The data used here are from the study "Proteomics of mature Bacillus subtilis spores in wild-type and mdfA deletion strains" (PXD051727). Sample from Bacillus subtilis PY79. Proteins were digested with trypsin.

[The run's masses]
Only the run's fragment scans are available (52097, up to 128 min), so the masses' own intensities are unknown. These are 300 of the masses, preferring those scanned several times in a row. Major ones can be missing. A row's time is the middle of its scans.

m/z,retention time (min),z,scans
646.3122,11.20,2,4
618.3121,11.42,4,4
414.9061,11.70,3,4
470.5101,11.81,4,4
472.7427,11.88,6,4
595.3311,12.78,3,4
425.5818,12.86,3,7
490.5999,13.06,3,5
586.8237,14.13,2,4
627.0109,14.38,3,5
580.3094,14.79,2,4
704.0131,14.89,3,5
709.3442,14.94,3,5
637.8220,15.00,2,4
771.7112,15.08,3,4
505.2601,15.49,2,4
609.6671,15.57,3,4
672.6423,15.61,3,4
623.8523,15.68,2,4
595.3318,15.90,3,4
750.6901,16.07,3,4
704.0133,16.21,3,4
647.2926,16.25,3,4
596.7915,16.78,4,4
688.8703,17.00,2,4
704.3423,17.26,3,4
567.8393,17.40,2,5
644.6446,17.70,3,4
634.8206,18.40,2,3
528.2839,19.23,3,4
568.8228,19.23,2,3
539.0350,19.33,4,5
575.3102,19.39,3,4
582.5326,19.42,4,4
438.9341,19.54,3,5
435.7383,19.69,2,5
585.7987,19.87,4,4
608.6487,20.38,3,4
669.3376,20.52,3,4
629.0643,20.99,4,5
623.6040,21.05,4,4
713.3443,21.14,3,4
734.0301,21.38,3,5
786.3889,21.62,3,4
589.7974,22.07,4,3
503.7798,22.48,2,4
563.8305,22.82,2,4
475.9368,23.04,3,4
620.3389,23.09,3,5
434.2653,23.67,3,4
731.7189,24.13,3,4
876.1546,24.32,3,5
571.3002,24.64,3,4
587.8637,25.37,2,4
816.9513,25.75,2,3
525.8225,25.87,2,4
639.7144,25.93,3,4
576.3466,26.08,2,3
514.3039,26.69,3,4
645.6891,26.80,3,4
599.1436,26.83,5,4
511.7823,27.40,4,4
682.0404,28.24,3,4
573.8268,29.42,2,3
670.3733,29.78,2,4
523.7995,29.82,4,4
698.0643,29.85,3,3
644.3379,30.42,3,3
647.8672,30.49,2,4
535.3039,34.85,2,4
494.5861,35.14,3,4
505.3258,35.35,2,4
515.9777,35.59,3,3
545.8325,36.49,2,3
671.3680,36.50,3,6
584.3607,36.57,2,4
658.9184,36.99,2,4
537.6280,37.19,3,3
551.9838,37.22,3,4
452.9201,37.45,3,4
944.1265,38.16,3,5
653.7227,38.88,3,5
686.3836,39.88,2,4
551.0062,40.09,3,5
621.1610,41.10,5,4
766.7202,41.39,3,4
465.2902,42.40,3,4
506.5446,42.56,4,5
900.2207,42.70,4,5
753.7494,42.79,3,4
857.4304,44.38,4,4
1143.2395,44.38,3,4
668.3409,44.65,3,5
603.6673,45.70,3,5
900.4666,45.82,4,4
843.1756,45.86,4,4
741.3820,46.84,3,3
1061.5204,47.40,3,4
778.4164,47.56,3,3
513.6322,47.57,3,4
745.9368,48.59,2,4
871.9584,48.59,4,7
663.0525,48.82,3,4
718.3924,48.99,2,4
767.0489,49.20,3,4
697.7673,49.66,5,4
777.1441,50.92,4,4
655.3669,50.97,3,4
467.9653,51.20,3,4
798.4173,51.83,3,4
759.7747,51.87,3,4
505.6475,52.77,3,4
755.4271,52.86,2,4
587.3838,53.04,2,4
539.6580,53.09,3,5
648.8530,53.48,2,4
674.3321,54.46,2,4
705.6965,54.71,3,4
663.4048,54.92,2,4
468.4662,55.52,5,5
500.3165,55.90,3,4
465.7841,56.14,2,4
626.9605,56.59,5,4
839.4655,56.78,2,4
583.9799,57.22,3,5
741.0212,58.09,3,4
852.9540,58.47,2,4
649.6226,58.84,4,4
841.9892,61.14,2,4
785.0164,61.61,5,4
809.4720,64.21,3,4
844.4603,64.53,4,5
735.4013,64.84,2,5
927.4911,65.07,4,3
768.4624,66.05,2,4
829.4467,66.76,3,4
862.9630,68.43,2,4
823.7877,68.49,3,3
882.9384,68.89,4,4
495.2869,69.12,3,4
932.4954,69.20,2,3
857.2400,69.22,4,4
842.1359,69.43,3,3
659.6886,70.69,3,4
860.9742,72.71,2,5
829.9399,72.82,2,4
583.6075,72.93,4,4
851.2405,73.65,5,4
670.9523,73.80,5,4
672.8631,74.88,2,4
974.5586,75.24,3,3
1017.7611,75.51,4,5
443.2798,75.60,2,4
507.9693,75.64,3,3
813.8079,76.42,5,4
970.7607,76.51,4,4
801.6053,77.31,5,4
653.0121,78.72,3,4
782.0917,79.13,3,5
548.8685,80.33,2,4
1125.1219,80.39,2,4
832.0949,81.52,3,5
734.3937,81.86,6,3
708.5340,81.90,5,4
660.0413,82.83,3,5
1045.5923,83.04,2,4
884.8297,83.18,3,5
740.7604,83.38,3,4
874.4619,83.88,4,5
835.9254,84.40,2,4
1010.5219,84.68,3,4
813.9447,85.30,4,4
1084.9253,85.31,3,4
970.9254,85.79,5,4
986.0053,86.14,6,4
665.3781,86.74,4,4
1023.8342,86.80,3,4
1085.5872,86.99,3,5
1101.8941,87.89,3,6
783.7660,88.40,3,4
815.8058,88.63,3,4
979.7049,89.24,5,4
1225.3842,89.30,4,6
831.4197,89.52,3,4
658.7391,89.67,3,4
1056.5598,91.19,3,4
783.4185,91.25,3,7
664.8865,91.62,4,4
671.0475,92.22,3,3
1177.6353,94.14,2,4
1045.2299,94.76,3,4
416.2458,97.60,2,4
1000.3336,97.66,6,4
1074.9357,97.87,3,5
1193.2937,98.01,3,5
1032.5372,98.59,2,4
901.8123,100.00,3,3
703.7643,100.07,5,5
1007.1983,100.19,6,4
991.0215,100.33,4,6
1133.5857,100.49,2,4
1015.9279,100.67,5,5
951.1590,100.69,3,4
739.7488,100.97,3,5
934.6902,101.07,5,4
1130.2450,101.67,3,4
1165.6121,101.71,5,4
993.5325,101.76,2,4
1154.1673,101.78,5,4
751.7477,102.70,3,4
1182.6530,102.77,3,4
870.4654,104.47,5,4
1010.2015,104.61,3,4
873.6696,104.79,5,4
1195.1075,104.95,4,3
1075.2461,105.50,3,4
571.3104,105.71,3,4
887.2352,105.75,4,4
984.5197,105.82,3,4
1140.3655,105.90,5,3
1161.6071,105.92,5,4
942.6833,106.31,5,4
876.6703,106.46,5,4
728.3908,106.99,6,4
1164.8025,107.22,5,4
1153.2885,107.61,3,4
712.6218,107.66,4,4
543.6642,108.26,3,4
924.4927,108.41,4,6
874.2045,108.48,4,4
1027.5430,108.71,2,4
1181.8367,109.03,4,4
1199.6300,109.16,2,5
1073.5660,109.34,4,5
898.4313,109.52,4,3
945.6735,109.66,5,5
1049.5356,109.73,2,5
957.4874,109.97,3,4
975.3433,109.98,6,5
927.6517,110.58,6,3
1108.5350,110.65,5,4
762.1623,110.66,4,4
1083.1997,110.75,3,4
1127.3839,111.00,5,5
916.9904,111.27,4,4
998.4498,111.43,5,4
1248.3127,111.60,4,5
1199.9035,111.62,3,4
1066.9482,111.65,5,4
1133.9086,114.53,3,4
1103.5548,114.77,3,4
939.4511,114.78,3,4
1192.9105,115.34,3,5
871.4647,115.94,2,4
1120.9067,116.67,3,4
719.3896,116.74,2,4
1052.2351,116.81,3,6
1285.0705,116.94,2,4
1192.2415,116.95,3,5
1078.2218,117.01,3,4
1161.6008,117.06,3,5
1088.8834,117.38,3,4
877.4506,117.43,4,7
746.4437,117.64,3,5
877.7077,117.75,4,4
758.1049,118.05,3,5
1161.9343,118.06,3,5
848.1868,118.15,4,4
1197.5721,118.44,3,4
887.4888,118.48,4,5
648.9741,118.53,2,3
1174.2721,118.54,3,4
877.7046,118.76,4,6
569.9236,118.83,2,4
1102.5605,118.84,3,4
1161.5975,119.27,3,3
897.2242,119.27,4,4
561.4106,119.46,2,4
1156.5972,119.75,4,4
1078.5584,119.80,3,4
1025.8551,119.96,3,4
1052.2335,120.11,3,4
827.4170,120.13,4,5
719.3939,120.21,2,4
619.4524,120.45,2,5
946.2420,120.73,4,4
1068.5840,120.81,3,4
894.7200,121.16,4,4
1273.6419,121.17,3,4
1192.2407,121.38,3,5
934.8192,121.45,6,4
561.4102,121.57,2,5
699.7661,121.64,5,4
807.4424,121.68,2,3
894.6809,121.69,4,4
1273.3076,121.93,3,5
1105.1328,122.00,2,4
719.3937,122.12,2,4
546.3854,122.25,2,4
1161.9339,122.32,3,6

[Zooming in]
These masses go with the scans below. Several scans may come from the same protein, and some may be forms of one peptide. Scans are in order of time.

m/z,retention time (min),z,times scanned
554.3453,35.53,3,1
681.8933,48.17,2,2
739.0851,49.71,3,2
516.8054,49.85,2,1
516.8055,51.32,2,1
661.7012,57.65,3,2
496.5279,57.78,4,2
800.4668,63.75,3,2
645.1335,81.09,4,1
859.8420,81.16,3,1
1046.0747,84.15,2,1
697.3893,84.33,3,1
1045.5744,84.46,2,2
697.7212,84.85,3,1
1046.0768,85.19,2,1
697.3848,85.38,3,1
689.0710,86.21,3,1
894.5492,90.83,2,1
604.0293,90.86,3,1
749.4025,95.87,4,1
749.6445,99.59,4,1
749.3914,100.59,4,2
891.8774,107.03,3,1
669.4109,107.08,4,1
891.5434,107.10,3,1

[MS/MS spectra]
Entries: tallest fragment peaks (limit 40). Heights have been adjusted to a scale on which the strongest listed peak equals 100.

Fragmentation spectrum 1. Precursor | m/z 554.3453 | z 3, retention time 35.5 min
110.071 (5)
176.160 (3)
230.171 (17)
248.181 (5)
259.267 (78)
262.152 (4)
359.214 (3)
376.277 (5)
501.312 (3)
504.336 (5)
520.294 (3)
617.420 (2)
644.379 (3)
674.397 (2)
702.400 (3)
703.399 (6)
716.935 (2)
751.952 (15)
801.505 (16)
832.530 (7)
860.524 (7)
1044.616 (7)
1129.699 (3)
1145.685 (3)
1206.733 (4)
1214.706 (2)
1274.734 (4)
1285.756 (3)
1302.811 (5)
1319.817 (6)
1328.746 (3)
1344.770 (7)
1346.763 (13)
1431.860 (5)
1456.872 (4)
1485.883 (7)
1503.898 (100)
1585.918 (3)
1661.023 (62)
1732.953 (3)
Candidates:
  [TMT6plex]-ESGK[TMT6plex]PSLGAK[TMT6plex] - strong, 90%
From: Uncharacterized protein YvlB (yvlB, O34628)
Peak assignments: 230.171 = tag ion | 359.214 = b1 | 376.277 = y1 | 504.336 = y3 | 617.420 = y4 | 801.505 = y6 | 832.530 = a4 | 860.524 = b4 | 1044.616 = b6 | 1285.756 = b9 | 1302.811 = y9 | 1661.023 = prec

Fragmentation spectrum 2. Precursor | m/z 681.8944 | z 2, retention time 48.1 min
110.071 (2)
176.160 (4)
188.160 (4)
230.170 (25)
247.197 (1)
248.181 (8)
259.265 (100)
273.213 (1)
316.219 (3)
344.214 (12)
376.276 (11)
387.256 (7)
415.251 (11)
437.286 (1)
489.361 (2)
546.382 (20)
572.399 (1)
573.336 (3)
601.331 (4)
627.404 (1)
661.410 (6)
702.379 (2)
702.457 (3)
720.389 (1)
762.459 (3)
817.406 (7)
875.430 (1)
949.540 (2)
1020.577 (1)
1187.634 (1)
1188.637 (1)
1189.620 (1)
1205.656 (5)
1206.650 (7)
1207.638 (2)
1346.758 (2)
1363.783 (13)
Candidates:
  [TMT6plex]-NAWTN[Deamidated]GLK[TMT6plex] - very strong, 99%
From: Phosphoserine phosphatase (serB, P94512)
Peak assignments: 230.170 = tag ion | 316.219 = a1 | 344.214 = b1 | 376.276 = y1 | 387.256 = a2 | 415.251 = b2 | 489.361 = y2 | 546.382 = y3 | 573.336 = a3 | 601.331 = b3 | 661.410 = y4 | 702.379 = b4 | 762.459 = y5 | 817.406 = b5

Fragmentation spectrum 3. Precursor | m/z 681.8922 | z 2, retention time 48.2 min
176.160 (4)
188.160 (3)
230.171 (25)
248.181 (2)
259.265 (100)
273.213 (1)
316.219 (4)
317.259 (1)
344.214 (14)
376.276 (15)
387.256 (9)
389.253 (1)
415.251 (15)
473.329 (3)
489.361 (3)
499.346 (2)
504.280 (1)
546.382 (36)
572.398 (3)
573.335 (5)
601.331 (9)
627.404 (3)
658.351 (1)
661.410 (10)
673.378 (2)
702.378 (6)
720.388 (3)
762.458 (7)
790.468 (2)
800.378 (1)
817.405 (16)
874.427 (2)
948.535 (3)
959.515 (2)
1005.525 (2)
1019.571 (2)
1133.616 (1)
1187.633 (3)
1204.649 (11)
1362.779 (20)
Same precursor as scan 2 and at about the same time. Recurring here: that scan's b3, b4, b5, y1, y2, y3, y4 and y5.
Candidates:
  [TMT6plex]-NAWTN[Deamidated]GLK[TMT6plex] - very strong, 99%
From: Phosphoserine phosphatase (serB, P94512)
Peak assignments: 230.171 = tag ion | 316.219 = a1 | 344.214 = b1 | 376.276 = y1 | 387.256 = a2 | 415.251 = b2 | 489.361 = y2 | 546.382 = y3 | 573.335 = a3 | 601.331 = b3 | 661.410 = y4 | 673.378 = prec-17^2 | 702.378 = b4 | 762.458 = y5 | 800.378 = b5-17 | 817.405 = b5 | 874.427 = b6 | 948.535 = y6 | 1019.571 = y7 | 1362.779 = prec

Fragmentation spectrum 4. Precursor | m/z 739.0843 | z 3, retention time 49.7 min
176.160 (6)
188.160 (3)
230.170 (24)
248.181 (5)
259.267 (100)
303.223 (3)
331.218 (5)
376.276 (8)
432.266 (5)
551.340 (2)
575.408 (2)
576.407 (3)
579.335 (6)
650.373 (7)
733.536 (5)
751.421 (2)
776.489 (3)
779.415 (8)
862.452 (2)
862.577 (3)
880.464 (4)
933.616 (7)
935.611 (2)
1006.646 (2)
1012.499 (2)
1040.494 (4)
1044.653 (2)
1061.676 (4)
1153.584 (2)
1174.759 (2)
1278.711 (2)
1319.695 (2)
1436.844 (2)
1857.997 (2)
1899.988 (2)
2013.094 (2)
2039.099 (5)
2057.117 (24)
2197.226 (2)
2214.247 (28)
Candidates:
  [TMT6plex]-TTFAETC[Carbamidomethyl]LQAEK[TMT6plex]K[TMT6plex] selected as M+1 - strong, 90%
From: Phosphoserine phosphatase (serB, P94512)
Peak assignments: 230.170 = tag ion | 303.223 = a1 | 331.218 = b1 | 376.276 = y1 | 432.266 = b2 | 551.340 = a3 | 579.335 = b3 | 650.373 = b4 | 733.536 = y2 | 751.421 = a5 | 779.415 = b5 | 862.452 = b6-18 | 862.577 = y3 | 880.464 = b6 | 933.616 = y4 | 1012.499 = a7 | 1040.494 = b7 | 1044.653 = y5-17 | 1061.676 = y5 | 1153.584 = b8 | 1174.759 = y6 | 2214.247 = prec

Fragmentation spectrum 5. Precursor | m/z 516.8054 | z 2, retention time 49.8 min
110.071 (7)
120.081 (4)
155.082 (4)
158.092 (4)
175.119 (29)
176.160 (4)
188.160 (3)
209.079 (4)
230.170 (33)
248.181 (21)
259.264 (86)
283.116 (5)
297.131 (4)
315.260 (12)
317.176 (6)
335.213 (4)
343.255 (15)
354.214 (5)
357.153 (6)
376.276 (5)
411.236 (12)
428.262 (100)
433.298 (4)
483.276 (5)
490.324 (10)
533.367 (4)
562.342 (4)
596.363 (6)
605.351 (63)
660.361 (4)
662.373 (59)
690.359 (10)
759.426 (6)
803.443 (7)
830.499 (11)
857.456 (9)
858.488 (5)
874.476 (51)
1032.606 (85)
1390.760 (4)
Candidates:
  [TMT6plex]-LFN[Deamidated]GPVR - very strong, 99%
From: Uncharacterized protein YvlB (yvlB, O34628)
Peak assignments: 120.081 = immonium F | 155.082 = internal GP | 158.092 = y1-17 | 175.119 = y1 | 230.170 = tag ion | 315.260 = a1 | 343.255 = b1 | 354.214 = y3-17 | 411.236 = y4-17 | 428.262 = y4 | 490.324 = b2 | 605.351 = b3 | 662.373 = b4 | 690.359 = y6 | 759.426 = b5 | 830.499 = a6 | 858.488 = b6 | 1032.606 = prec

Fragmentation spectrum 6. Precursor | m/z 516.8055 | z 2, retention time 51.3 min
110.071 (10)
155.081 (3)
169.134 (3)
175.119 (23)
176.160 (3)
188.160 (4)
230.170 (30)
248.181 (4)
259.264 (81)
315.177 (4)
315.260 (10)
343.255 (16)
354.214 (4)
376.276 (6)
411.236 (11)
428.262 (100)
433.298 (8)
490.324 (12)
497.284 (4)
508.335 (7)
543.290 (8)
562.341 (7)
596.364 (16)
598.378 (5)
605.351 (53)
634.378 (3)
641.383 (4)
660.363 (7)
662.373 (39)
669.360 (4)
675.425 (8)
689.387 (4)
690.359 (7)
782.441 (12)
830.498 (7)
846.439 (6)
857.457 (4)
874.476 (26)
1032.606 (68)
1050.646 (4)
The same precursor as scan 5. Recurring here: scan 5's b1, b2, b3, b4, y1, y4 and y6.
Candidates:
  [TMT6plex]-LFN[Deamidated]GPVR - very strong, 99%
From: Uncharacterized protein YvlB (yvlB, O34628)
Peak assignments: 155.081 = internal GP | 175.119 = y1 | 230.170 = tag ion | 315.260 = a1 | 343.255 = b1 | 354.214 = y3-17 | 411.236 = y4-17 | 428.262 = y4 | 490.324 = b2 | 543.290 = y5 | 605.351 = b3 | 634.378 = a4 | 662.373 = b4 | 690.359 = y6 | 1032.606 = prec

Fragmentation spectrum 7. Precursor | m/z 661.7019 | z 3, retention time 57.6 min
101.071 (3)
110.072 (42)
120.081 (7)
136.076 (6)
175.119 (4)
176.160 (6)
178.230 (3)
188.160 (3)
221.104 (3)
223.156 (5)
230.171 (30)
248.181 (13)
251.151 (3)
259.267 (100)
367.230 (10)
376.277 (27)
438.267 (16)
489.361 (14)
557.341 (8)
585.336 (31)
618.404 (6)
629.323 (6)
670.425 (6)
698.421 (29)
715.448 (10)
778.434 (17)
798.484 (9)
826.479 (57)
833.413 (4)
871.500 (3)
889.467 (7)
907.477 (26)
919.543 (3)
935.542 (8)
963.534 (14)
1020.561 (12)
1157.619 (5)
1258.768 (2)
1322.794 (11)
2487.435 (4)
Candidates:
  [TMT6plex]-HAFLQHIEC[Carbamidomethyl]EIK[TMT6plex] - very strong, 99%
From: Uncharacterized protein YvlB (yvlB, O34628)
Peak assignments: 101.071 = immonium Q | 110.072 = immonium H | 120.081 = immonium F | 223.156 = internal HI-28 | 230.171 = tag ion | 251.151 = internal HI | 367.230 = b1 | 376.277 = y1 | 438.267 = b2 | 489.361 = y2 | 557.341 = a3 | 585.336 = b3 | 618.404 = y3 | 670.425 = a4 | 698.421 = b4 | 778.434 = y4 | 798.484 = a5 | 826.479 = b5 | 889.467 = y5-18 | 907.477 = y5 | 935.542 = a6 | 963.534 = b6 | 1020.561 = y6 | 1157.619 = y7

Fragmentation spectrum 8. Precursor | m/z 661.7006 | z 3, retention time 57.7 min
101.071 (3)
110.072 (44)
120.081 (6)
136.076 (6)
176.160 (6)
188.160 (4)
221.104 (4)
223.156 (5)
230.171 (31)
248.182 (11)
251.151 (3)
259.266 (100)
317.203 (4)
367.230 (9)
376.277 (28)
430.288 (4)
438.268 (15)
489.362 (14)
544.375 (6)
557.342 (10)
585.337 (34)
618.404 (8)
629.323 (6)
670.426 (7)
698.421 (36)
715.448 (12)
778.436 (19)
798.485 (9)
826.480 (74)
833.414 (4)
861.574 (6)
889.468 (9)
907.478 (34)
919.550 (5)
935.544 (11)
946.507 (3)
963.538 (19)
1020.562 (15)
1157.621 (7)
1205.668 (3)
Same precursor as scan 7 and at about the same time. Recurring here: that scan's b6, y1, y2, y3, y4, y5, y6 and y7.
Candidates:
  [TMT6plex]-HAFLQHIEC[Carbamidomethyl]EIK[TMT6plex] - very strong, 99%
From: Uncharacterized protein YvlB (yvlB, O34628)
Peak assignments: 101.071 = immonium Q | 110.072 = immonium H | 120.081 = immonium F | 223.156 = internal HI-28 | 230.171 = tag ion | 251.151 = internal HI | 367.230 = b1 | 376.277 = y1 | 438.268 = b2 | 489.362 = y2 | 557.342 = a3 | 585.337 = b3 | 618.404 = y3 | 670.426 = a4 | 698.421 = b4 | 778.436 = y4 | 798.485 = a5 | 826.480 = b5 | 889.468 = y5-18 | 907.478 = y5 | 935.544 = a6 | 946.507 = b6-17 | 963.538 = b6 | 1020.562 = y6 | 1157.621 = y7 | 1205.668 = b8

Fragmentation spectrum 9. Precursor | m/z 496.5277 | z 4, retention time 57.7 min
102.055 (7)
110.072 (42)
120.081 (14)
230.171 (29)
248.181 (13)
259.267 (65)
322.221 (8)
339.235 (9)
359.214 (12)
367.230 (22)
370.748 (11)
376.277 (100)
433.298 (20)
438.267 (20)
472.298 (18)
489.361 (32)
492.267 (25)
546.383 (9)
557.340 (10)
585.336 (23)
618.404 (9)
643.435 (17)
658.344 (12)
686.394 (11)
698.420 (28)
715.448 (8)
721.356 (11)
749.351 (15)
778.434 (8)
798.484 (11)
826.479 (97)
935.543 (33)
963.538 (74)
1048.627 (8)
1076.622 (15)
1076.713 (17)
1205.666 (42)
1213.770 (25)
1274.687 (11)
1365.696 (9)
The same neutral mass as scan 8, at another charge and at about the same time. Shared peaks include that scan's b4, b5, b6, b8, y1, y2, y3 and y4.
Candidates:
  [TMT6plex]-HAFLQHIEC[Carbamidomethyl]EIK[TMT6plex] - very strong, 99%
From: Uncharacterized protein YvlB (yvlB, O34628)
Peak assignments: 102.055 = immonium E | 110.072 = immonium H | 120.081 = immonium F | 230.171 = tag ion | 339.235 = a1 | 367.230 = b1 | 376.277 = y1 | 438.267 = b2 | 489.361 = y2 | 557.340 = a3 | 585.336 = b3 | 618.404 = y3 | 698.420 = b4 | 778.434 = y4 | 798.484 = a5 | 826.479 = b5 | 935.543 = a6 | 963.538 = b6 | 1048.627 = a7 | 1076.622 = b7 | 1205.666 = b8 | 1365.696 = b9

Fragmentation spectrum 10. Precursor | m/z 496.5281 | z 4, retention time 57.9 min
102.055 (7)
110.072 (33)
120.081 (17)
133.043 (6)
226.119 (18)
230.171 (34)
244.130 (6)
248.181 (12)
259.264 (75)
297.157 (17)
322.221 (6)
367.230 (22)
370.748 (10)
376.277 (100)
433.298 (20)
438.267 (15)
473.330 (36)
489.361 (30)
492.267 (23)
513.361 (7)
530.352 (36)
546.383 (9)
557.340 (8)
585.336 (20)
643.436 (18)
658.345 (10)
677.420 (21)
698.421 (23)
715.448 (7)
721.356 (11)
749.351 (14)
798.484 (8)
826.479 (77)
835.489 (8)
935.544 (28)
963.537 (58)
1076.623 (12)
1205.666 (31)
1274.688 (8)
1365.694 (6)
Same neutral mass as scan 7, at another charge and at about the same time. Shared peaks include scan 7's b1, b2, b3, b4, b5, b6, y1 and y2.
Candidates:
  [TMT6plex]-HAFLQHIEC[Carbamidomethyl]EIK[TMT6plex] - very strong, 99%
From: Uncharacterized protein YvlB (yvlB, O34628)
Peak assignments: 102.055 = immonium E | 110.072 = immonium H | 120.081 = immonium F | 133.043 = immonium C(cam) | 230.171 = tag ion | 367.230 = b1 | 376.277 = y1 | 438.267 = b2 | 489.361 = y2 | 492.267 = prec-17^4 | 557.340 = a3 | 585.336 = b3 | 698.421 = b4 | 798.484 = a5 | 826.479 = b5 | 935.544 = a6 | 963.537 = b6 | 1076.623 = b7 | 1205.666 = b8 | 1365.694 = b9

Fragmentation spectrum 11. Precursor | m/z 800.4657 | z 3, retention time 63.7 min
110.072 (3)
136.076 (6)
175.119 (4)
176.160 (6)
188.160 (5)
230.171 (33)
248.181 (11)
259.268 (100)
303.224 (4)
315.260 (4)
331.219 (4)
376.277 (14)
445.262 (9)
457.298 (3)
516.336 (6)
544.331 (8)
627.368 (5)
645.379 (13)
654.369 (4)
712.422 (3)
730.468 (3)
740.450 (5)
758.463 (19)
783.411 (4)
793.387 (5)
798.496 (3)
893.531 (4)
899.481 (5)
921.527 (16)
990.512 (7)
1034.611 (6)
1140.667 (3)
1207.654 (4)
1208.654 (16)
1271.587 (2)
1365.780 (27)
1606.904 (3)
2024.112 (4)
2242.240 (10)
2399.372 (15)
Candidates:
  [TMT6plex]-TNVTLYIPQK[TMT6plex]EYDK[TMT6plex] - very strong, 99%
From: Uncharacterized protein YvlB (yvlB, O34628)
Peak assignments: 136.076 = immonium Y | 230.171 = tag ion | 303.224 = a1 | 331.219 = b1 | 376.277 = y1 | 445.262 = b2 | 516.336 = a3 | 544.331 = b3 | 627.368 = b4-18 | 645.379 = b4 | 654.369 = y3 | 712.422 = internal PQK[TMT6plex]E | 730.468 = a5 | 740.450 = b5-18 | 758.463 = b5 | 783.411 = y4 | 893.531 = a6 | 921.527 = b6 | 990.512 = internal PQK[TMT6plex]EYD | 1034.611 = b7 | 1140.667 = y5 | 1365.780 = y7 | 2024.112 = b13 | 2399.372 = prec

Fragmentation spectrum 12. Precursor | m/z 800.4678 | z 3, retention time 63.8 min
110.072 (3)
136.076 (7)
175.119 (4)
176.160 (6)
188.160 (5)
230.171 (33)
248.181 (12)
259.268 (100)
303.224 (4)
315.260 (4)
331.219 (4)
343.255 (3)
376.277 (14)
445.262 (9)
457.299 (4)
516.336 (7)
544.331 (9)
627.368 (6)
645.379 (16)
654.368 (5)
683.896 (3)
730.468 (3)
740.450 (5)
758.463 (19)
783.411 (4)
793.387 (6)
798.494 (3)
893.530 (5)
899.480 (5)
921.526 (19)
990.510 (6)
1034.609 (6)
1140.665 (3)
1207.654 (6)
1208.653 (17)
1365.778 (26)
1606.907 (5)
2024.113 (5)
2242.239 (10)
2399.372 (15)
Same precursor as scan 11 and at about the same time. The peaks in common include that scan's b6, b7, b13, y1, y3, y4, y5 and y7.
Candidates:
  [TMT6plex]-TNVTLYIPQK[TMT6plex]EYDK[TMT6plex] - very strong, 99%
From: Uncharacterized protein YvlB (yvlB, O34628)
Peak assignments: 136.076 = immonium Y | 230.171 = tag ion | 303.224 = a1 | 331.219 = b1 | 376.277 = y1 | 445.262 = b2 | 516.336 = a3 | 544.331 = b3 | 627.368 = b4-18 | 645.379 = b4 | 654.368 = y3 | 730.468 = a5 | 740.450 = b5-18 | 758.463 = b5 | 783.411 = y4 | 893.530 = a6 | 921.526 = b6 | 990.510 = internal PQK[TMT6plex]EYD | 1034.609 = b7 | 1140.665 = y5 | 1365.778 = y7 | 2024.113 = b13 | 2399.372 = prec

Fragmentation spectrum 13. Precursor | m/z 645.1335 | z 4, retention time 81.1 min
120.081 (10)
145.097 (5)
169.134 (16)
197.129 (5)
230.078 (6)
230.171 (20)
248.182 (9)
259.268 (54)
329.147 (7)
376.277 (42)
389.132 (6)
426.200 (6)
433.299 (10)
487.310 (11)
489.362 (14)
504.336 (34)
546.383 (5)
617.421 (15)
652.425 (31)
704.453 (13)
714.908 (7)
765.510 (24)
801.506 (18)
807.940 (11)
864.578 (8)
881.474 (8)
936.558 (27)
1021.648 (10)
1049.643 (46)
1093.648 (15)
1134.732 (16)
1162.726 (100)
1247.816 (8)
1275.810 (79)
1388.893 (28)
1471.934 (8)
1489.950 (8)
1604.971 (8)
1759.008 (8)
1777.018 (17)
Candidates:
  [TMT6plex]-GK[TMT6plex]YELLLLTN[Deamidated]GDPSLQK[TMT6plex] - strong, 95%
From: Phosphoserine phosphatase (serB, P94512)
Peak assignments: 230.171 = tag ion | 376.277 = y1 | 389.132 = internal TN[Deamidated]GD | 487.310 = y2-17 | 504.336 = y2 | 617.421 = y3 | 704.453 = y4 | 801.506 = y5 | 936.558 = b4 | 1021.648 = a5 | 1049.643 = b5 | 1134.732 = a6 | 1162.726 = b6 | 1247.816 = a7 | 1275.810 = b7 | 1388.893 = b8 | 1471.934 = b9-18 | 1489.950 = b9 | 1604.971 = b10 | 1759.008 = b12-18 | 1777.018 = b12

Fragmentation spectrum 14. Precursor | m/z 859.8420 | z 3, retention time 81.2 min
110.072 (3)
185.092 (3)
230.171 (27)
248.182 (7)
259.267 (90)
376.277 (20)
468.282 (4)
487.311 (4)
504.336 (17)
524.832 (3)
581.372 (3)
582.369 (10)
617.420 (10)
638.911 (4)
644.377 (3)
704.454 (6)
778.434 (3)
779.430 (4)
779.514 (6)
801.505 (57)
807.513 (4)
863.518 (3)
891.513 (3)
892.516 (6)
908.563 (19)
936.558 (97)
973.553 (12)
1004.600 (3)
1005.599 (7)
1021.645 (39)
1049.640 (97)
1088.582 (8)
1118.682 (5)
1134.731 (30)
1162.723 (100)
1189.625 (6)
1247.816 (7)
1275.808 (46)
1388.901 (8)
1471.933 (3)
Same neutral mass as scan 13, in a different charge state and at about the same time. Recurring here: that scan's b6, b7, b8, y1, y2, y3, y4 and y5.
Candidates:
  [TMT6plex]-GK[TMT6plex]YELLLLTN[Deamidated]GDPSLQK[TMT6plex] - very strong, 99%
From: Phosphoserine phosphatase (serB, P94512)
Peak assignments: 185.092 = internal PS | 230.171 = tag ion | 376.277 = y1 | 487.311 = y2-17 | 504.336 = y2 | 617.420 = y3 | 704.454 = y4 | 779.514 = a3 | 801.505 = y5 | 807.513 = b3 | 908.563 = a4 | 936.558 = b4 | 973.553 = y7 | 1021.645 = a5 | 1049.640 = b5 | 1088.582 = y8 | 1134.731 = a6 | 1162.723 = b6 | 1189.625 = y9 | 1247.816 = a7 | 1275.808 = b7 | 1388.901 = b8 | 1471.933 = b9-18

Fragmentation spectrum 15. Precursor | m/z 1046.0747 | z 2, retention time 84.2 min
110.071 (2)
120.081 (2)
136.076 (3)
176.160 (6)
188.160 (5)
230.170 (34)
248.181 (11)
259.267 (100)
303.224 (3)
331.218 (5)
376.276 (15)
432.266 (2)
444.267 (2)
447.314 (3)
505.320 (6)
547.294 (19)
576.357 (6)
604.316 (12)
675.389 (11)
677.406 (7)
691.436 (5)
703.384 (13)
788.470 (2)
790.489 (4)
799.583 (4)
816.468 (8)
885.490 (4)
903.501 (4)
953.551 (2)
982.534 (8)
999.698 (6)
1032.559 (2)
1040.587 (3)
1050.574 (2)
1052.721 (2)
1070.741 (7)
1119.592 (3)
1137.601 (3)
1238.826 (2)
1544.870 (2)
Candidates:
  [TMT6plex]-TTN[Deamidated]GVLSFSYLTAEK[TMT6plex] selected as M+1 - strong, 90%
From: Uncharacterized protein YvlB (yvlB, O34628)
Peak assignments: 120.081 = immonium F | 136.076 = immonium Y | 230.170 = tag ion | 303.224 = a1 | 331.218 = b1 | 376.276 = y1 | 432.266 = b2 | 505.320 = y2 | 547.294 = b3 | 576.357 = y3 | 604.316 = b4 | 675.389 = a5 | 677.406 = y4 | 703.384 = b5 | 788.470 = a6 | 790.489 = y5 | 816.468 = b6 | 885.490 = b7-18 | 903.501 = b7 | 953.551 = y6 | 1032.559 = b8-18 | 1040.587 = y7 | 1050.574 = b8 | 1119.592 = b9-18 | 1137.601 = b9

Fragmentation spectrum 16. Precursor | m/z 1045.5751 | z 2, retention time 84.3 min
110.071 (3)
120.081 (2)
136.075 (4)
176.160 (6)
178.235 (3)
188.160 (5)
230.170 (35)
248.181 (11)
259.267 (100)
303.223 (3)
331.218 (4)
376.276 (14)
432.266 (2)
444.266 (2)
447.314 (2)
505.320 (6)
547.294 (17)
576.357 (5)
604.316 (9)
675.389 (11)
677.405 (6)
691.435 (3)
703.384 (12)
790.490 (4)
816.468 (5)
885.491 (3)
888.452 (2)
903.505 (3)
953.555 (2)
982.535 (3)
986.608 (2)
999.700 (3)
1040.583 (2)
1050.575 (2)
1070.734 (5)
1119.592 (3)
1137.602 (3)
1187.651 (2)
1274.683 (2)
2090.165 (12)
Candidates:
  [TMT6plex]-TTN[Deamidated]GVLSFSYLTAEK[TMT6plex] - very strong, 99%
From: Uncharacterized protein YvlB (yvlB, O34628)
Peak assignments: 120.081 = immonium F | 136.075 = immonium Y | 230.170 = tag ion | 303.223 = a1 | 331.218 = b1 | 376.276 = y1 | 432.266 = b2 | 505.320 = y2 | 547.294 = b3 | 576.357 = y3 | 604.316 = b4 | 675.389 = a5 | 677.405 = y4 | 703.384 = b5 | 790.490 = y5 | 816.468 = b6 | 885.491 = b7-18 | 903.505 = b7 | 953.555 = y6 | 1040.583 = y7 | 1050.575 = b8 | 1119.592 = b9-18 | 1137.602 = b9 | 1187.651 = y8 | 1274.683 = y9

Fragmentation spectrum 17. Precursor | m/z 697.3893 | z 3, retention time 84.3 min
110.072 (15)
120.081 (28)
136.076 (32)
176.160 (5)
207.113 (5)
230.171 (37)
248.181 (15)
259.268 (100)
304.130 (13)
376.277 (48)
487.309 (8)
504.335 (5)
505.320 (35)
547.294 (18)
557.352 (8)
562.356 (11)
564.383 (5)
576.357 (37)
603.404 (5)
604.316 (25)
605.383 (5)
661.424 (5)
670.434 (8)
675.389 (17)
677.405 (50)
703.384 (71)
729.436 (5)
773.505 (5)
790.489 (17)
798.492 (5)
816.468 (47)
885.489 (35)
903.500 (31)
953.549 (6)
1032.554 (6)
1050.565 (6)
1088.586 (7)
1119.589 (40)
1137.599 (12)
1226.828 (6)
The same neutral mass as scan 16, in a different charge state and at about the same time. Shared peaks include scan 16's b8, b9, y1, y2, y3, y4, y5 and y6.
Candidates:
  [TMT6plex]-TTN[Deamidated]GVLSFSYLTAEK[TMT6plex] - strong, 95%
From: Uncharacterized protein YvlB (yvlB, O34628)
Peak assignments: 120.081 = immonium F | 136.076 = immonium Y | 230.171 = tag ion | 376.277 = y1 | 487.309 = y2-18 | 505.320 = y2 | 547.294 = b3 | 576.357 = y3 | 604.316 = b4 | 675.389 = a5 | 677.405 = y4 | 703.384 = b5 | 790.489 = y5 | 816.468 = b6 | 885.489 = b7-18 | 903.500 = b7 | 953.549 = y6 | 1032.554 = b8-18 | 1050.565 = b8 | 1119.589 = b9-18 | 1137.599 = b9

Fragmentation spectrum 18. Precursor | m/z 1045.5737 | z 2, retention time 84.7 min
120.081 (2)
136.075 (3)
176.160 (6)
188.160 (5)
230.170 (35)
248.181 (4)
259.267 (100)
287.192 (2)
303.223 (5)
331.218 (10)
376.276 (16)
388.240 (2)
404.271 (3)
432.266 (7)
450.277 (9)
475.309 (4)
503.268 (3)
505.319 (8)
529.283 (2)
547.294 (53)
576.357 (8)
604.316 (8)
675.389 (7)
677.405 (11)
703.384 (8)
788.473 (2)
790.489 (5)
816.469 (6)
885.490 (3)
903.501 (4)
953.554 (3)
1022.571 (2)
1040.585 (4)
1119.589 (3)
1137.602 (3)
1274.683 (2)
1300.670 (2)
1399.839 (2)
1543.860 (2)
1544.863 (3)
Same precursor as scan 16 and at about the same time. Recurring here: that scan's y1, y2, y3, y4, y5, y6, y7 and y9.
Candidates:
  [TMT6plex]-TTN[Deamidated]GVLSFSYLTAEK[TMT6plex] - very strong, 99%
From: Uncharacterized protein YvlB (yvlB, O34628)
Peak assignments: 120.081 = immonium F | 136.075 = immonium Y | 230.170 = tag ion | 303.223 = a1 | 331.218 = b1 | 376.276 = y1 | 404.271 = a2 | 432.266 = b2 | 505.319 = y2 | 529.283 = b3-18 | 547.294 = b3 | 576.357 = y3 | 604.316 = b4 | 675.389 = a5 | 677.405 = y4 | 703.384 = b5 | 788.473 = a6 | 790.489 = y5 | 816.469 = b6 | 885.490 = b7-18 | 903.501 = b7 | 953.554 = y6 | 1022.571 = y7-18 | 1040.585 = y7 | 1119.589 = b9-18 | 1137.602 = b9 | 1274.683 = y9 | 1300.670 = b10 | 1543.860 = y12 | 1544.863 = y12 iso1

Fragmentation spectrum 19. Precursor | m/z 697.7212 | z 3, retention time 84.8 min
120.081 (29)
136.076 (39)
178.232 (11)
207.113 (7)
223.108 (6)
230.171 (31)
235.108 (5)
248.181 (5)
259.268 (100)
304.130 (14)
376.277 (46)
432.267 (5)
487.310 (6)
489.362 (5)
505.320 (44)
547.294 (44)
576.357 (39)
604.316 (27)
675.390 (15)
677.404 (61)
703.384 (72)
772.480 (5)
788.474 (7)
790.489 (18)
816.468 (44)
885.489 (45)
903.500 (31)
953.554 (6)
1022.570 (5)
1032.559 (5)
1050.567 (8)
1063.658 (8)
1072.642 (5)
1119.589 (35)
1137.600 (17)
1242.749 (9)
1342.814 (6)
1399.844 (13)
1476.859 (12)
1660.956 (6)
Candidates:
  [TMT6plex]-TTN[Deamidated]GVLSFSYLTAEK[TMT6plex] selected as M+1 - strong, 90%
From: Uncharacterized protein YvlB (yvlB, O34628)
Peak assignments: 120.081 = immonium F | 136.076 = immonium Y | 207.113 = internal SF-28 | 230.171 = tag ion | 235.108 = internal SF | 376.277 = y1 | 432.267 = b2 | 487.310 = y2-18 | 505.320 = y2 | 547.294 = b3 | 576.357 = y3 | 604.316 = b4 | 675.390 = a5 | 677.404 = y4 | 703.384 = b5 | 772.480 = y5-18 | 788.474 = a6 | 790.489 = y5 | 816.468 = b6 | 885.489 = b7-18 | 903.500 = b7 | 953.554 = y6 | 1022.570 = y7-18 | 1032.559 = b8-18 | 1050.567 = b8 | 1119.589 = b9-18 | 1137.600 = b9

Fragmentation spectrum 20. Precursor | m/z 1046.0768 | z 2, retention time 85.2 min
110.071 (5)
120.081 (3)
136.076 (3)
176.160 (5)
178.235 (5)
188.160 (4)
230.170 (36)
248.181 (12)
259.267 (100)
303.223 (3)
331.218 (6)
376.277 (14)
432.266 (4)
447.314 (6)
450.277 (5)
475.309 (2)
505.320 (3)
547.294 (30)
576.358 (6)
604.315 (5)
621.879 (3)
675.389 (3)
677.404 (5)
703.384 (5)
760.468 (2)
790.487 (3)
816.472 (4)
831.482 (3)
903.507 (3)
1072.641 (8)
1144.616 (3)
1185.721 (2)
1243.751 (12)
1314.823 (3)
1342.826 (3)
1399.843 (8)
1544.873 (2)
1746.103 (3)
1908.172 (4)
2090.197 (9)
Candidates:
  [TMT6plex]-TTN[Deamidated]GVLSFSYLTAEK[TMT6plex] selected as M+1 - strong, 90%
From: Uncharacterized protein YvlB (yvlB, O34628)
Peak assignments: 120.081 = immonium F | 136.076 = immonium Y | 230.170 = tag ion | 303.223 = a1 | 331.218 = b1 | 376.277 = y1 | 432.266 = b2 | 505.320 = y2 | 547.294 = b3 | 576.358 = y3 | 604.315 = b4 | 675.389 = a5 | 677.404 = y4 | 703.384 = b5 | 790.487 = y5 | 816.472 = b6 | 903.507 = b7

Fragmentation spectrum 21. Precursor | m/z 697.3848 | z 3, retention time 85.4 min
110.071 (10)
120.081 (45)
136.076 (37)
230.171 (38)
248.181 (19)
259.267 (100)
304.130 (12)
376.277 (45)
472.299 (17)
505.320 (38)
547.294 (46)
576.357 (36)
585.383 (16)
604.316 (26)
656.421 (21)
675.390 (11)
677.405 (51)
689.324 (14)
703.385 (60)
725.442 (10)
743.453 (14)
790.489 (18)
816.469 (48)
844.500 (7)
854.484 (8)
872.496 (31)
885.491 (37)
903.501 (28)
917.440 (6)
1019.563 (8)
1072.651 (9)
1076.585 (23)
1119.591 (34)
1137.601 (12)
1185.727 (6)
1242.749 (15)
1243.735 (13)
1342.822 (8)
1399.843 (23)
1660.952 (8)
The same neutral mass as scan 18, at another charge. The peaks in common include that scan's b6, b7, b9, y1, y2, y3, y4 and y5.
Candidates:
  [TMT6plex]-TTN[Deamidated]GVLSFSYLTAEK[TMT6plex] - very strong, 98%
From: Uncharacterized protein YvlB (yvlB, O34628)
Peak assignments: 120.081 = immonium F | 136.076 = immonium Y | 230.171 = tag ion | 376.277 = y1 | 505.320 = y2 | 547.294 = b3 | 576.357 = y3 | 604.316 = b4 | 675.390 = a5 | 677.405 = y4 | 703.385 = b5 | 790.489 = y5 | 816.469 = b6 | 885.491 = b7-18 | 903.501 = b7 | 1119.591 = b9-18 | 1137.601 = b9

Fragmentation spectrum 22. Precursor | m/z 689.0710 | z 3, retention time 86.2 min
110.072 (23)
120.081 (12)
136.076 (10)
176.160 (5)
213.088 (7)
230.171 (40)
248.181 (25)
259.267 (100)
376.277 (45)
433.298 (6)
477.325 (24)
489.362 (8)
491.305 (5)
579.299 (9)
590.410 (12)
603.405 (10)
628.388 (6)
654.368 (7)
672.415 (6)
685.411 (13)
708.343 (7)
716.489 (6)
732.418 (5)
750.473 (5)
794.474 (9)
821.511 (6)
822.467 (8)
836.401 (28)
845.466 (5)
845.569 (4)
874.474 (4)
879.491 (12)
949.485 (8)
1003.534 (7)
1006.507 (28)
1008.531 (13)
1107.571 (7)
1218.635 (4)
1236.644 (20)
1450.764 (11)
Candidates:
  [TMT6plex]-LGLDGHGEIDILNLK[TMT6plex] - very strong, 99%
From: Uncharacterized protein YyaQ (yyaQ, P37507)
Peak assignments: 110.072 = immonium H | 230.171 = tag ion | 376.277 = y1 | 489.362 = y2 | 603.405 = y3 | 628.388 = b4 | 685.411 = b5 | 716.489 = y4 | 794.474 = a6 | 822.467 = b6 | 879.491 = b7 | 1008.531 = b8 | 1218.635 = b10-18 | 1236.644 = b10

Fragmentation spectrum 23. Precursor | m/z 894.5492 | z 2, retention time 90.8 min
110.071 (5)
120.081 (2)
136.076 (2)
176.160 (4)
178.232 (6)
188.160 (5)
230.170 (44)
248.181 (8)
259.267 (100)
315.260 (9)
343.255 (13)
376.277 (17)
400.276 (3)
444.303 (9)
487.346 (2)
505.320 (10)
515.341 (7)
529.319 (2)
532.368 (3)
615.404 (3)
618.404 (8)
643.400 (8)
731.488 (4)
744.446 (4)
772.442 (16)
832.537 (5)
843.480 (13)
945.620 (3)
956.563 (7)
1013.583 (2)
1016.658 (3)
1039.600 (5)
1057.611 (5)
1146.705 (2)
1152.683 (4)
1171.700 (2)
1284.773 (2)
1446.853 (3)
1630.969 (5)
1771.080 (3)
Candidates:
  [TMT6plex]-LTAQEALTLIEK[TMT6plex] - very strong, 99%
From: Uncharacterized protein YvlB (yvlB, O34628)
Peak assignments: 230.170 = tag ion | 315.260 = a1 | 343.255 = b1 | 376.277 = y1 | 444.303 = b2 | 487.346 = a3 | 505.320 = y2 | 515.341 = b3 | 615.404 = a4 | 618.404 = y3 | 643.400 = b4 | 731.488 = y4 | 744.446 = a5 | 772.442 = b5 | 832.537 = y5 | 843.480 = b6 | 945.620 = y6 | 956.563 = b7 | 1016.658 = y7 | 1039.600 = b8-18 | 1057.611 = b8 | 1152.683 = b9-18

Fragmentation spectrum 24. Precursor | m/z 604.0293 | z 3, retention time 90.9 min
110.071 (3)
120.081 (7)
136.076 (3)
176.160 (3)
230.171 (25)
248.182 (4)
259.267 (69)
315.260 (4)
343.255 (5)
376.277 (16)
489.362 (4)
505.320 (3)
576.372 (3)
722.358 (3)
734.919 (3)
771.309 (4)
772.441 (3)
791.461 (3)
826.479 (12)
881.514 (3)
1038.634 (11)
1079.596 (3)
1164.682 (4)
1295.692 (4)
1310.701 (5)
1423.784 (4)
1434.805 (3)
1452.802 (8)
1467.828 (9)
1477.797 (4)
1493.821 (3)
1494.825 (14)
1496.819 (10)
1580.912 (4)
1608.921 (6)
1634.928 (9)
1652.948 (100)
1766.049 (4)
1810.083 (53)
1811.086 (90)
Candidates: unassigned

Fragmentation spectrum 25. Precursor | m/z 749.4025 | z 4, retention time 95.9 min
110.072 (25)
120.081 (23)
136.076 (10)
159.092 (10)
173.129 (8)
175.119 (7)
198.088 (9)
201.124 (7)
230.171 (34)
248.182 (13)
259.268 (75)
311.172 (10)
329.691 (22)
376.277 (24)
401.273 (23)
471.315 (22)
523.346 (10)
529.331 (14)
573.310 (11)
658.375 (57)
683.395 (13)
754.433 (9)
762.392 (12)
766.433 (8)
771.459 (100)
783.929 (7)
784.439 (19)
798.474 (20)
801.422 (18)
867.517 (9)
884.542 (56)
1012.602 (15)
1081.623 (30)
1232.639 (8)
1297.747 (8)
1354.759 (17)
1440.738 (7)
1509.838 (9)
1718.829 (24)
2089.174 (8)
Candidates:
  [TMT6plex]-EVDLDLNFGHAYDVQHIFQFK[TMT6plex] selected as M+1 - strong, 90%
From: Uncharacterized protein YvlB (yvlB, O34628)
Peak assignments: 110.072 = immonium H | 120.081 = immonium F | 136.076 = immonium Y | 230.171 = tag ion | 376.277 = y1 | 523.346 = y2 | 573.310 = b3 | 798.474 = y4 | 801.422 = b5 | 1232.639 = b9 | 1440.738 = b11 | 1718.829 = b13

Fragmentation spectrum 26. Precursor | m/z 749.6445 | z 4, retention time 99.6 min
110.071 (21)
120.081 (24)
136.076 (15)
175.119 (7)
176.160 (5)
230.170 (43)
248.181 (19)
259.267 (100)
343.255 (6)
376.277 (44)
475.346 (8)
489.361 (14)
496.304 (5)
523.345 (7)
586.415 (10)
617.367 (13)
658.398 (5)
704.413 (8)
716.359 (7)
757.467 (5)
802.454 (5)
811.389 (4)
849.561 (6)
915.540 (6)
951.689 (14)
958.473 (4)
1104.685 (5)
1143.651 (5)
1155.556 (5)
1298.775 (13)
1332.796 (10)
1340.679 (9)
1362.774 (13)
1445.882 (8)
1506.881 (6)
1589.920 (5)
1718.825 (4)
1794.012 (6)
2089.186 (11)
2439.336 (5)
Candidates:
  [TMT6plex]-EVDLDLNFGHAYDVQHIFQFK[TMT6plex] selected as M+2 - weak, 45%
From: Uncharacterized protein YvlB (yvlB, O34628), if the peptide is right
Peak assignments: 110.071 = immonium H | 120.081 = immonium F | 136.076 = immonium Y | 230.170 = tag ion | 376.277 = y1 | 523.345 = y2 | 1718.825 = b13

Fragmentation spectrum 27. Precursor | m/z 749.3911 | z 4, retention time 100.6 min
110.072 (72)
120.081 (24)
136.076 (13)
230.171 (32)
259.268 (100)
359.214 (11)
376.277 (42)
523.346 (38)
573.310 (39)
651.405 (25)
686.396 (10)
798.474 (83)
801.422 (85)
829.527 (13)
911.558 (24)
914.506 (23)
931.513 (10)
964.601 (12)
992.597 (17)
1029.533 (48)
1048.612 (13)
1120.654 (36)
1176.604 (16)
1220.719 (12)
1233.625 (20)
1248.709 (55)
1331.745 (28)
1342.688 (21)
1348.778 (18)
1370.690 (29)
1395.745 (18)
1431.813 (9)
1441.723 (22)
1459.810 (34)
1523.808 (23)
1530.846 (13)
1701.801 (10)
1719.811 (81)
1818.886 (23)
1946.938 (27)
Candidates:
  [TMT6plex]-EVDLDLN[Deamidated]FGHAYDVQHIFQFK[TMT6plex] - very strong, 99%
From: Uncharacterized protein YvlB (yvlB, O34628)
Peak assignments: 110.072 = immonium H | 120.081 = immonium F | 136.076 = immonium Y | 230.171 = tag ion | 359.214 = b1 | 376.277 = y1 | 523.346 = y2 | 573.310 = b3 | 651.405 = y3 | 686.396 = b4 | 798.474 = y4 | 801.422 = b5 | 911.558 = y5 | 914.506 = b6 | 1029.533 = b7 | 1048.612 = y6 | 1176.604 = b8 | 1233.625 = b9 | 1342.688 = a10 | 1370.690 = b10 | 1441.723 = b11 | 1701.801 = b13-18 | 1719.811 = b13 | 1818.886 = b14 | 1946.938 = b15

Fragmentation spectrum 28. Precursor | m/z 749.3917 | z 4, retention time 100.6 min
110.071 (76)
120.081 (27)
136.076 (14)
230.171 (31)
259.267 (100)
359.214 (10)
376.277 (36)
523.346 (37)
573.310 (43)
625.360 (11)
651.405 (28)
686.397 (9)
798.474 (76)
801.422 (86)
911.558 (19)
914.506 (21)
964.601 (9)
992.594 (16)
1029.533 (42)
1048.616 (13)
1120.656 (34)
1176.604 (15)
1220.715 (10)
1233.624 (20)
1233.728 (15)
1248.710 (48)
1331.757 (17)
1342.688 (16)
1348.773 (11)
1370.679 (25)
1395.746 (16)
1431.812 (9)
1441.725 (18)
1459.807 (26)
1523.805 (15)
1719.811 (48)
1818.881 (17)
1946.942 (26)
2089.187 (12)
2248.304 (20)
The same precursor as scan 27 and at about the same time. The peaks in common include scan 27's b14, b15, y1, y2, y3, y4, y5 and y6.
Candidates:
  [TMT6plex]-EVDLDLN[Deamidated]FGHAYDVQHIFQFK[TMT6plex] - very strong, 99%
From: Uncharacterized protein YvlB (yvlB, O34628)
Peak assignments: 110.071 = immonium H | 120.081 = immonium F | 136.076 = immonium Y | 230.171 = tag ion | 359.214 = b1 | 376.277 = y1 | 523.346 = y2 | 573.310 = b3 | 651.405 = y3 | 686.397 = b4 | 798.474 = y4 | 801.422 = b5 | 911.558 = y5 | 914.506 = b6 | 1029.533 = b7 | 1048.616 = y6 | 1176.604 = b8 | 1233.624 = b9 | 1342.688 = a10 | 1370.679 = b10 | 1441.725 = b11 | 1719.811 = b13 | 1818.881 = b14 | 1946.942 = b15

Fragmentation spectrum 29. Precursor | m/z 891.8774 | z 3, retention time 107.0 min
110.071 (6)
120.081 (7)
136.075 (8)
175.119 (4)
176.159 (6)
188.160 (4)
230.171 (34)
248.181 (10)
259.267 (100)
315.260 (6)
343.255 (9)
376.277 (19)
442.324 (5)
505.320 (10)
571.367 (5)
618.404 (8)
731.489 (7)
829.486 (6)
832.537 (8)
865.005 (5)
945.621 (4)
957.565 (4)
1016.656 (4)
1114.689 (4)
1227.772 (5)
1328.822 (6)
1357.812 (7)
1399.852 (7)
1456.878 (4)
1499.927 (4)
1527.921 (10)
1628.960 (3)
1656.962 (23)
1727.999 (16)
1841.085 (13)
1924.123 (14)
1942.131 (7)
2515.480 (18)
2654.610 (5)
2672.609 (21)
Candidates:
  [TMT6plex]-LVEEGK[TMT6plex]LTAQEALTLIEK[TMT6plex] selected as M+1 - very strong, 99%
From: Uncharacterized protein YvlB (yvlB, O34628)
Peak assignments: 230.171 = tag ion | 315.260 = a1 | 343.255 = b1 | 376.277 = y1 | 442.324 = b2 | 505.320 = y2 | 571.367 = b3 | 618.404 = y3 | 731.489 = y4 | 832.537 = y5 | 945.621 = y6 | 1016.656 = y7 | 1114.689 = b6 | 1227.772 = b7 | 1328.822 = b8 | 1399.852 = b9 | 1499.927 = a10 | 1527.921 = b10 | 1628.960 = a11 | 1656.962 = b11 | 1727.999 = b12 | 1841.085 = b13 | 1924.123 = b14-18 | 1942.131 = b14 | 2672.609 = prec

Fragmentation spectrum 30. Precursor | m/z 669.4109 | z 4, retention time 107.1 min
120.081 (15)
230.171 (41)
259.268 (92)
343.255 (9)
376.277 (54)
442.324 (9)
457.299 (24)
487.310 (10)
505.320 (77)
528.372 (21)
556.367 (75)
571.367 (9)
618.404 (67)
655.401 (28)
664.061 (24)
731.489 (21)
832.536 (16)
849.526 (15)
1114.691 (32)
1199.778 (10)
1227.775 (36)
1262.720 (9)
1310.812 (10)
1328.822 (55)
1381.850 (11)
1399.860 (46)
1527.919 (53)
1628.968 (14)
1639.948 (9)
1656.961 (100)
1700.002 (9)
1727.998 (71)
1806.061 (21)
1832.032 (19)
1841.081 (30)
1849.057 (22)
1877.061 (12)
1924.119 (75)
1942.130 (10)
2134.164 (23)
Candidates:
  [TMT6plex]-LVEEGK[TMT6plex]LTAQEALTLIEK[TMT6plex] selected as M+2 - very strong, 99%
From: Uncharacterized protein YvlB (yvlB, O34628)
Peak assignments: 230.171 = tag ion | 343.255 = b1 | 376.277 = y1 | 442.324 = b2 | 487.310 = y2-18 | 505.320 = y2 | 528.372 = internal GK[TMT6plex]L | 571.367 = b3 | 618.404 = y3 | 731.489 = y4 | 832.536 = y5 | 1114.691 = b6 | 1199.778 = a7 | 1227.775 = b7 | 1310.812 = b8-18 | 1328.822 = b8 | 1381.850 = b9-18 | 1399.860 = b9 | 1527.919 = b10 | 1628.968 = a11 | 1639.948 = b11-17 | 1656.961 = b11 | 1700.002 = a12 | 1727.998 = b12 | 1841.081 = b13 | 1924.119 = b14-18 | 1942.130 = b14

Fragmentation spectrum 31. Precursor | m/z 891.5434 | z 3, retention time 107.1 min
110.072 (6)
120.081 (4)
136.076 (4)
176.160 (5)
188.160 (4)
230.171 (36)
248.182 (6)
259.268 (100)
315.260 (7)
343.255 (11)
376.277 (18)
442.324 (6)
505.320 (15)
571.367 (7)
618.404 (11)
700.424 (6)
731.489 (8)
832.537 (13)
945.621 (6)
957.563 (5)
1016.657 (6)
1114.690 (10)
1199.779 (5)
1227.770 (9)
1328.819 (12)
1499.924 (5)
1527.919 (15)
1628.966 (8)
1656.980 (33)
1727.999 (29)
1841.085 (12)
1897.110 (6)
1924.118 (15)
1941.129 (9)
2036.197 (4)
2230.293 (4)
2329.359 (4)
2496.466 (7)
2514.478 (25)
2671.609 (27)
Compared with scan 23, this peptide measures about 884.52 Da heavier. Shared peaks include scan 23's b1, y1, y2, y3, y4, y5, y6 and y7. Shifted by that mass: scan 23's b2 to 1328.819 (b8 here), b4 to 1527.919 (b10 here), b6 to 1727.999 (b12 here), b7 to 1841.085 (b13 here).
Candidates:
  [TMT6plex]-LVEEGK[TMT6plex]LTAQEALTLIEK[TMT6plex] - very strong, 99%
From: Uncharacterized protein YvlB (yvlB, O34628)
Peak assignments: 230.171 = tag ion | 315.260 = a1 | 343.255 = b1 | 376.277 = y1 | 442.324 = b2 | 505.320 = y2 | 571.367 = b3 | 618.404 = y3 | 731.489 = y4 | 832.537 = y5 | 945.621 = y6 | 1016.657 = y7 | 1114.690 = b6 | 1199.779 = a7 | 1227.770 = b7 | 1328.819 = b8 | 1499.924 = a10 | 1527.919 = b10 | 1727.999 = b12 | 1841.085 = b13 | 1924.118 = b14-18

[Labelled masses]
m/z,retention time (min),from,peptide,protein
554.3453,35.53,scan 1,[TMT6plex]-ESGK[TMT6plex]PSLGAK[TMT6plex],yvlB
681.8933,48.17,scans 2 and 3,[TMT6plex]-NAWTN[Deamidated]GLK[TMT6plex],serB
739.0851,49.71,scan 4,[TMT6plex]-TTFAETC[Carbamidomethyl]LQAEK[TMT6plex]K[TMT6plex] selected as M+1,serB
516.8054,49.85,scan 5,[TMT6plex]-LFN[Deamidated]GPVR,yvlB
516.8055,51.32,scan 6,[TMT6plex]-LFN[Deamidated]GPVR,yvlB
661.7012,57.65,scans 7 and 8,[TMT6plex]-HAFLQHIEC[Carbamidomethyl]EIK[TMT6plex],yvlB
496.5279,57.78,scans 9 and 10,[TMT6plex]-HAFLQHIEC[Carbamidomethyl]EIK[TMT6plex],yvlB
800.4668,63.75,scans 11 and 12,[TMT6plex]-TNVTLYIPQK[TMT6plex]EYDK[TMT6plex],yvlB
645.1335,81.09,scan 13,[TMT6plex]-GK[TMT6plex]YELLLLTN[Deamidated]GDPSLQK[TMT6plex],serB
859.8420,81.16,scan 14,[TMT6plex]-GK[TMT6plex]YELLLLTN[Deamidated]GDPSLQK[TMT6plex],serB
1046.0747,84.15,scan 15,[TMT6plex]-TTN[Deamidated]GVLSFSYLTAEK[TMT6plex] selected as M+1,yvlB
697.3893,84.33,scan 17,[TMT6plex]-TTN[Deamidated]GVLSFSYLTAEK[TMT6plex],yvlB
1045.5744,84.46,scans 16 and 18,[TMT6plex]-TTN[Deamidated]GVLSFSYLTAEK[TMT6plex],yvlB
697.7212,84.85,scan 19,[TMT6plex]-TTN[Deamidated]GVLSFSYLTAEK[TMT6plex] selected as M+1,yvlB
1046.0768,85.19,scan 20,[TMT6plex]-TTN[Deamidated]GVLSFSYLTAEK[TMT6plex] selected as M+1,yvlB
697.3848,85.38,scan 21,[TMT6plex]-TTN[Deamidated]GVLSFSYLTAEK[TMT6plex],yvlB
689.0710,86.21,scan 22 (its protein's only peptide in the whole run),[TMT6plex]-LGLDGHGEIDILNLK[TMT6plex],yyaQ (rests on one peptide)
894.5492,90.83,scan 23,[TMT6plex]-LTAQEALTLIEK[TMT6plex],yvlB
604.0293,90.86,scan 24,unlabelled,-
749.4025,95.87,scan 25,[TMT6plex]-EVDLDLNFGHAYDVQHIFQFK[TMT6plex] selected as M+1,yvlB
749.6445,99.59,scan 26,[TMT6plex]-EVDLDLNFGHAYDVQHIFQFK[TMT6plex] selected as M+2 (only a guess),"yvlB, if the peptide is right"
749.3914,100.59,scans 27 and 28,[TMT6plex]-EVDLDLN[Deamidated]FGHAYDVQHIFQFK[TMT6plex],yvlB
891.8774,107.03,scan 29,[TMT6plex]-LVEEGK[TMT6plex]LTAQEALTLIEK[TMT6plex] selected as M+1,yvlB
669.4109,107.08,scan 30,[TMT6plex]-LVEEGK[TMT6plex]LTAQEALTLIEK[TMT6plex] selected as M+2,yvlB
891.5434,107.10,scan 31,[TMT6plex]-LVEEGK[TMT6plex]LTAQEALTLIEK[TMT6plex],yvlB

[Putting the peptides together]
- Scans 1, 5, 6, 7, 8, 9, 10, 11, 12, 15, 16, 17, 18, 19, 20, 21, 23, 25, 27, 28, 29, 30 and 31: 8 peptides of Uncharacterized protein YvlB (yvlB, O34628). These scans cover residues 11-28, 60-69, 83-103, 148-159, 174-187, 192-198 and 211-225 of its 365 residues. Scan 26 may belong here too.
- Scans 2, 3, 4, 13 and 14: 3 peptides of Phosphoserine phosphatase (serB, P94512). These scans cover residues 21-33, 98-105 and 145-161 of its 260 residues.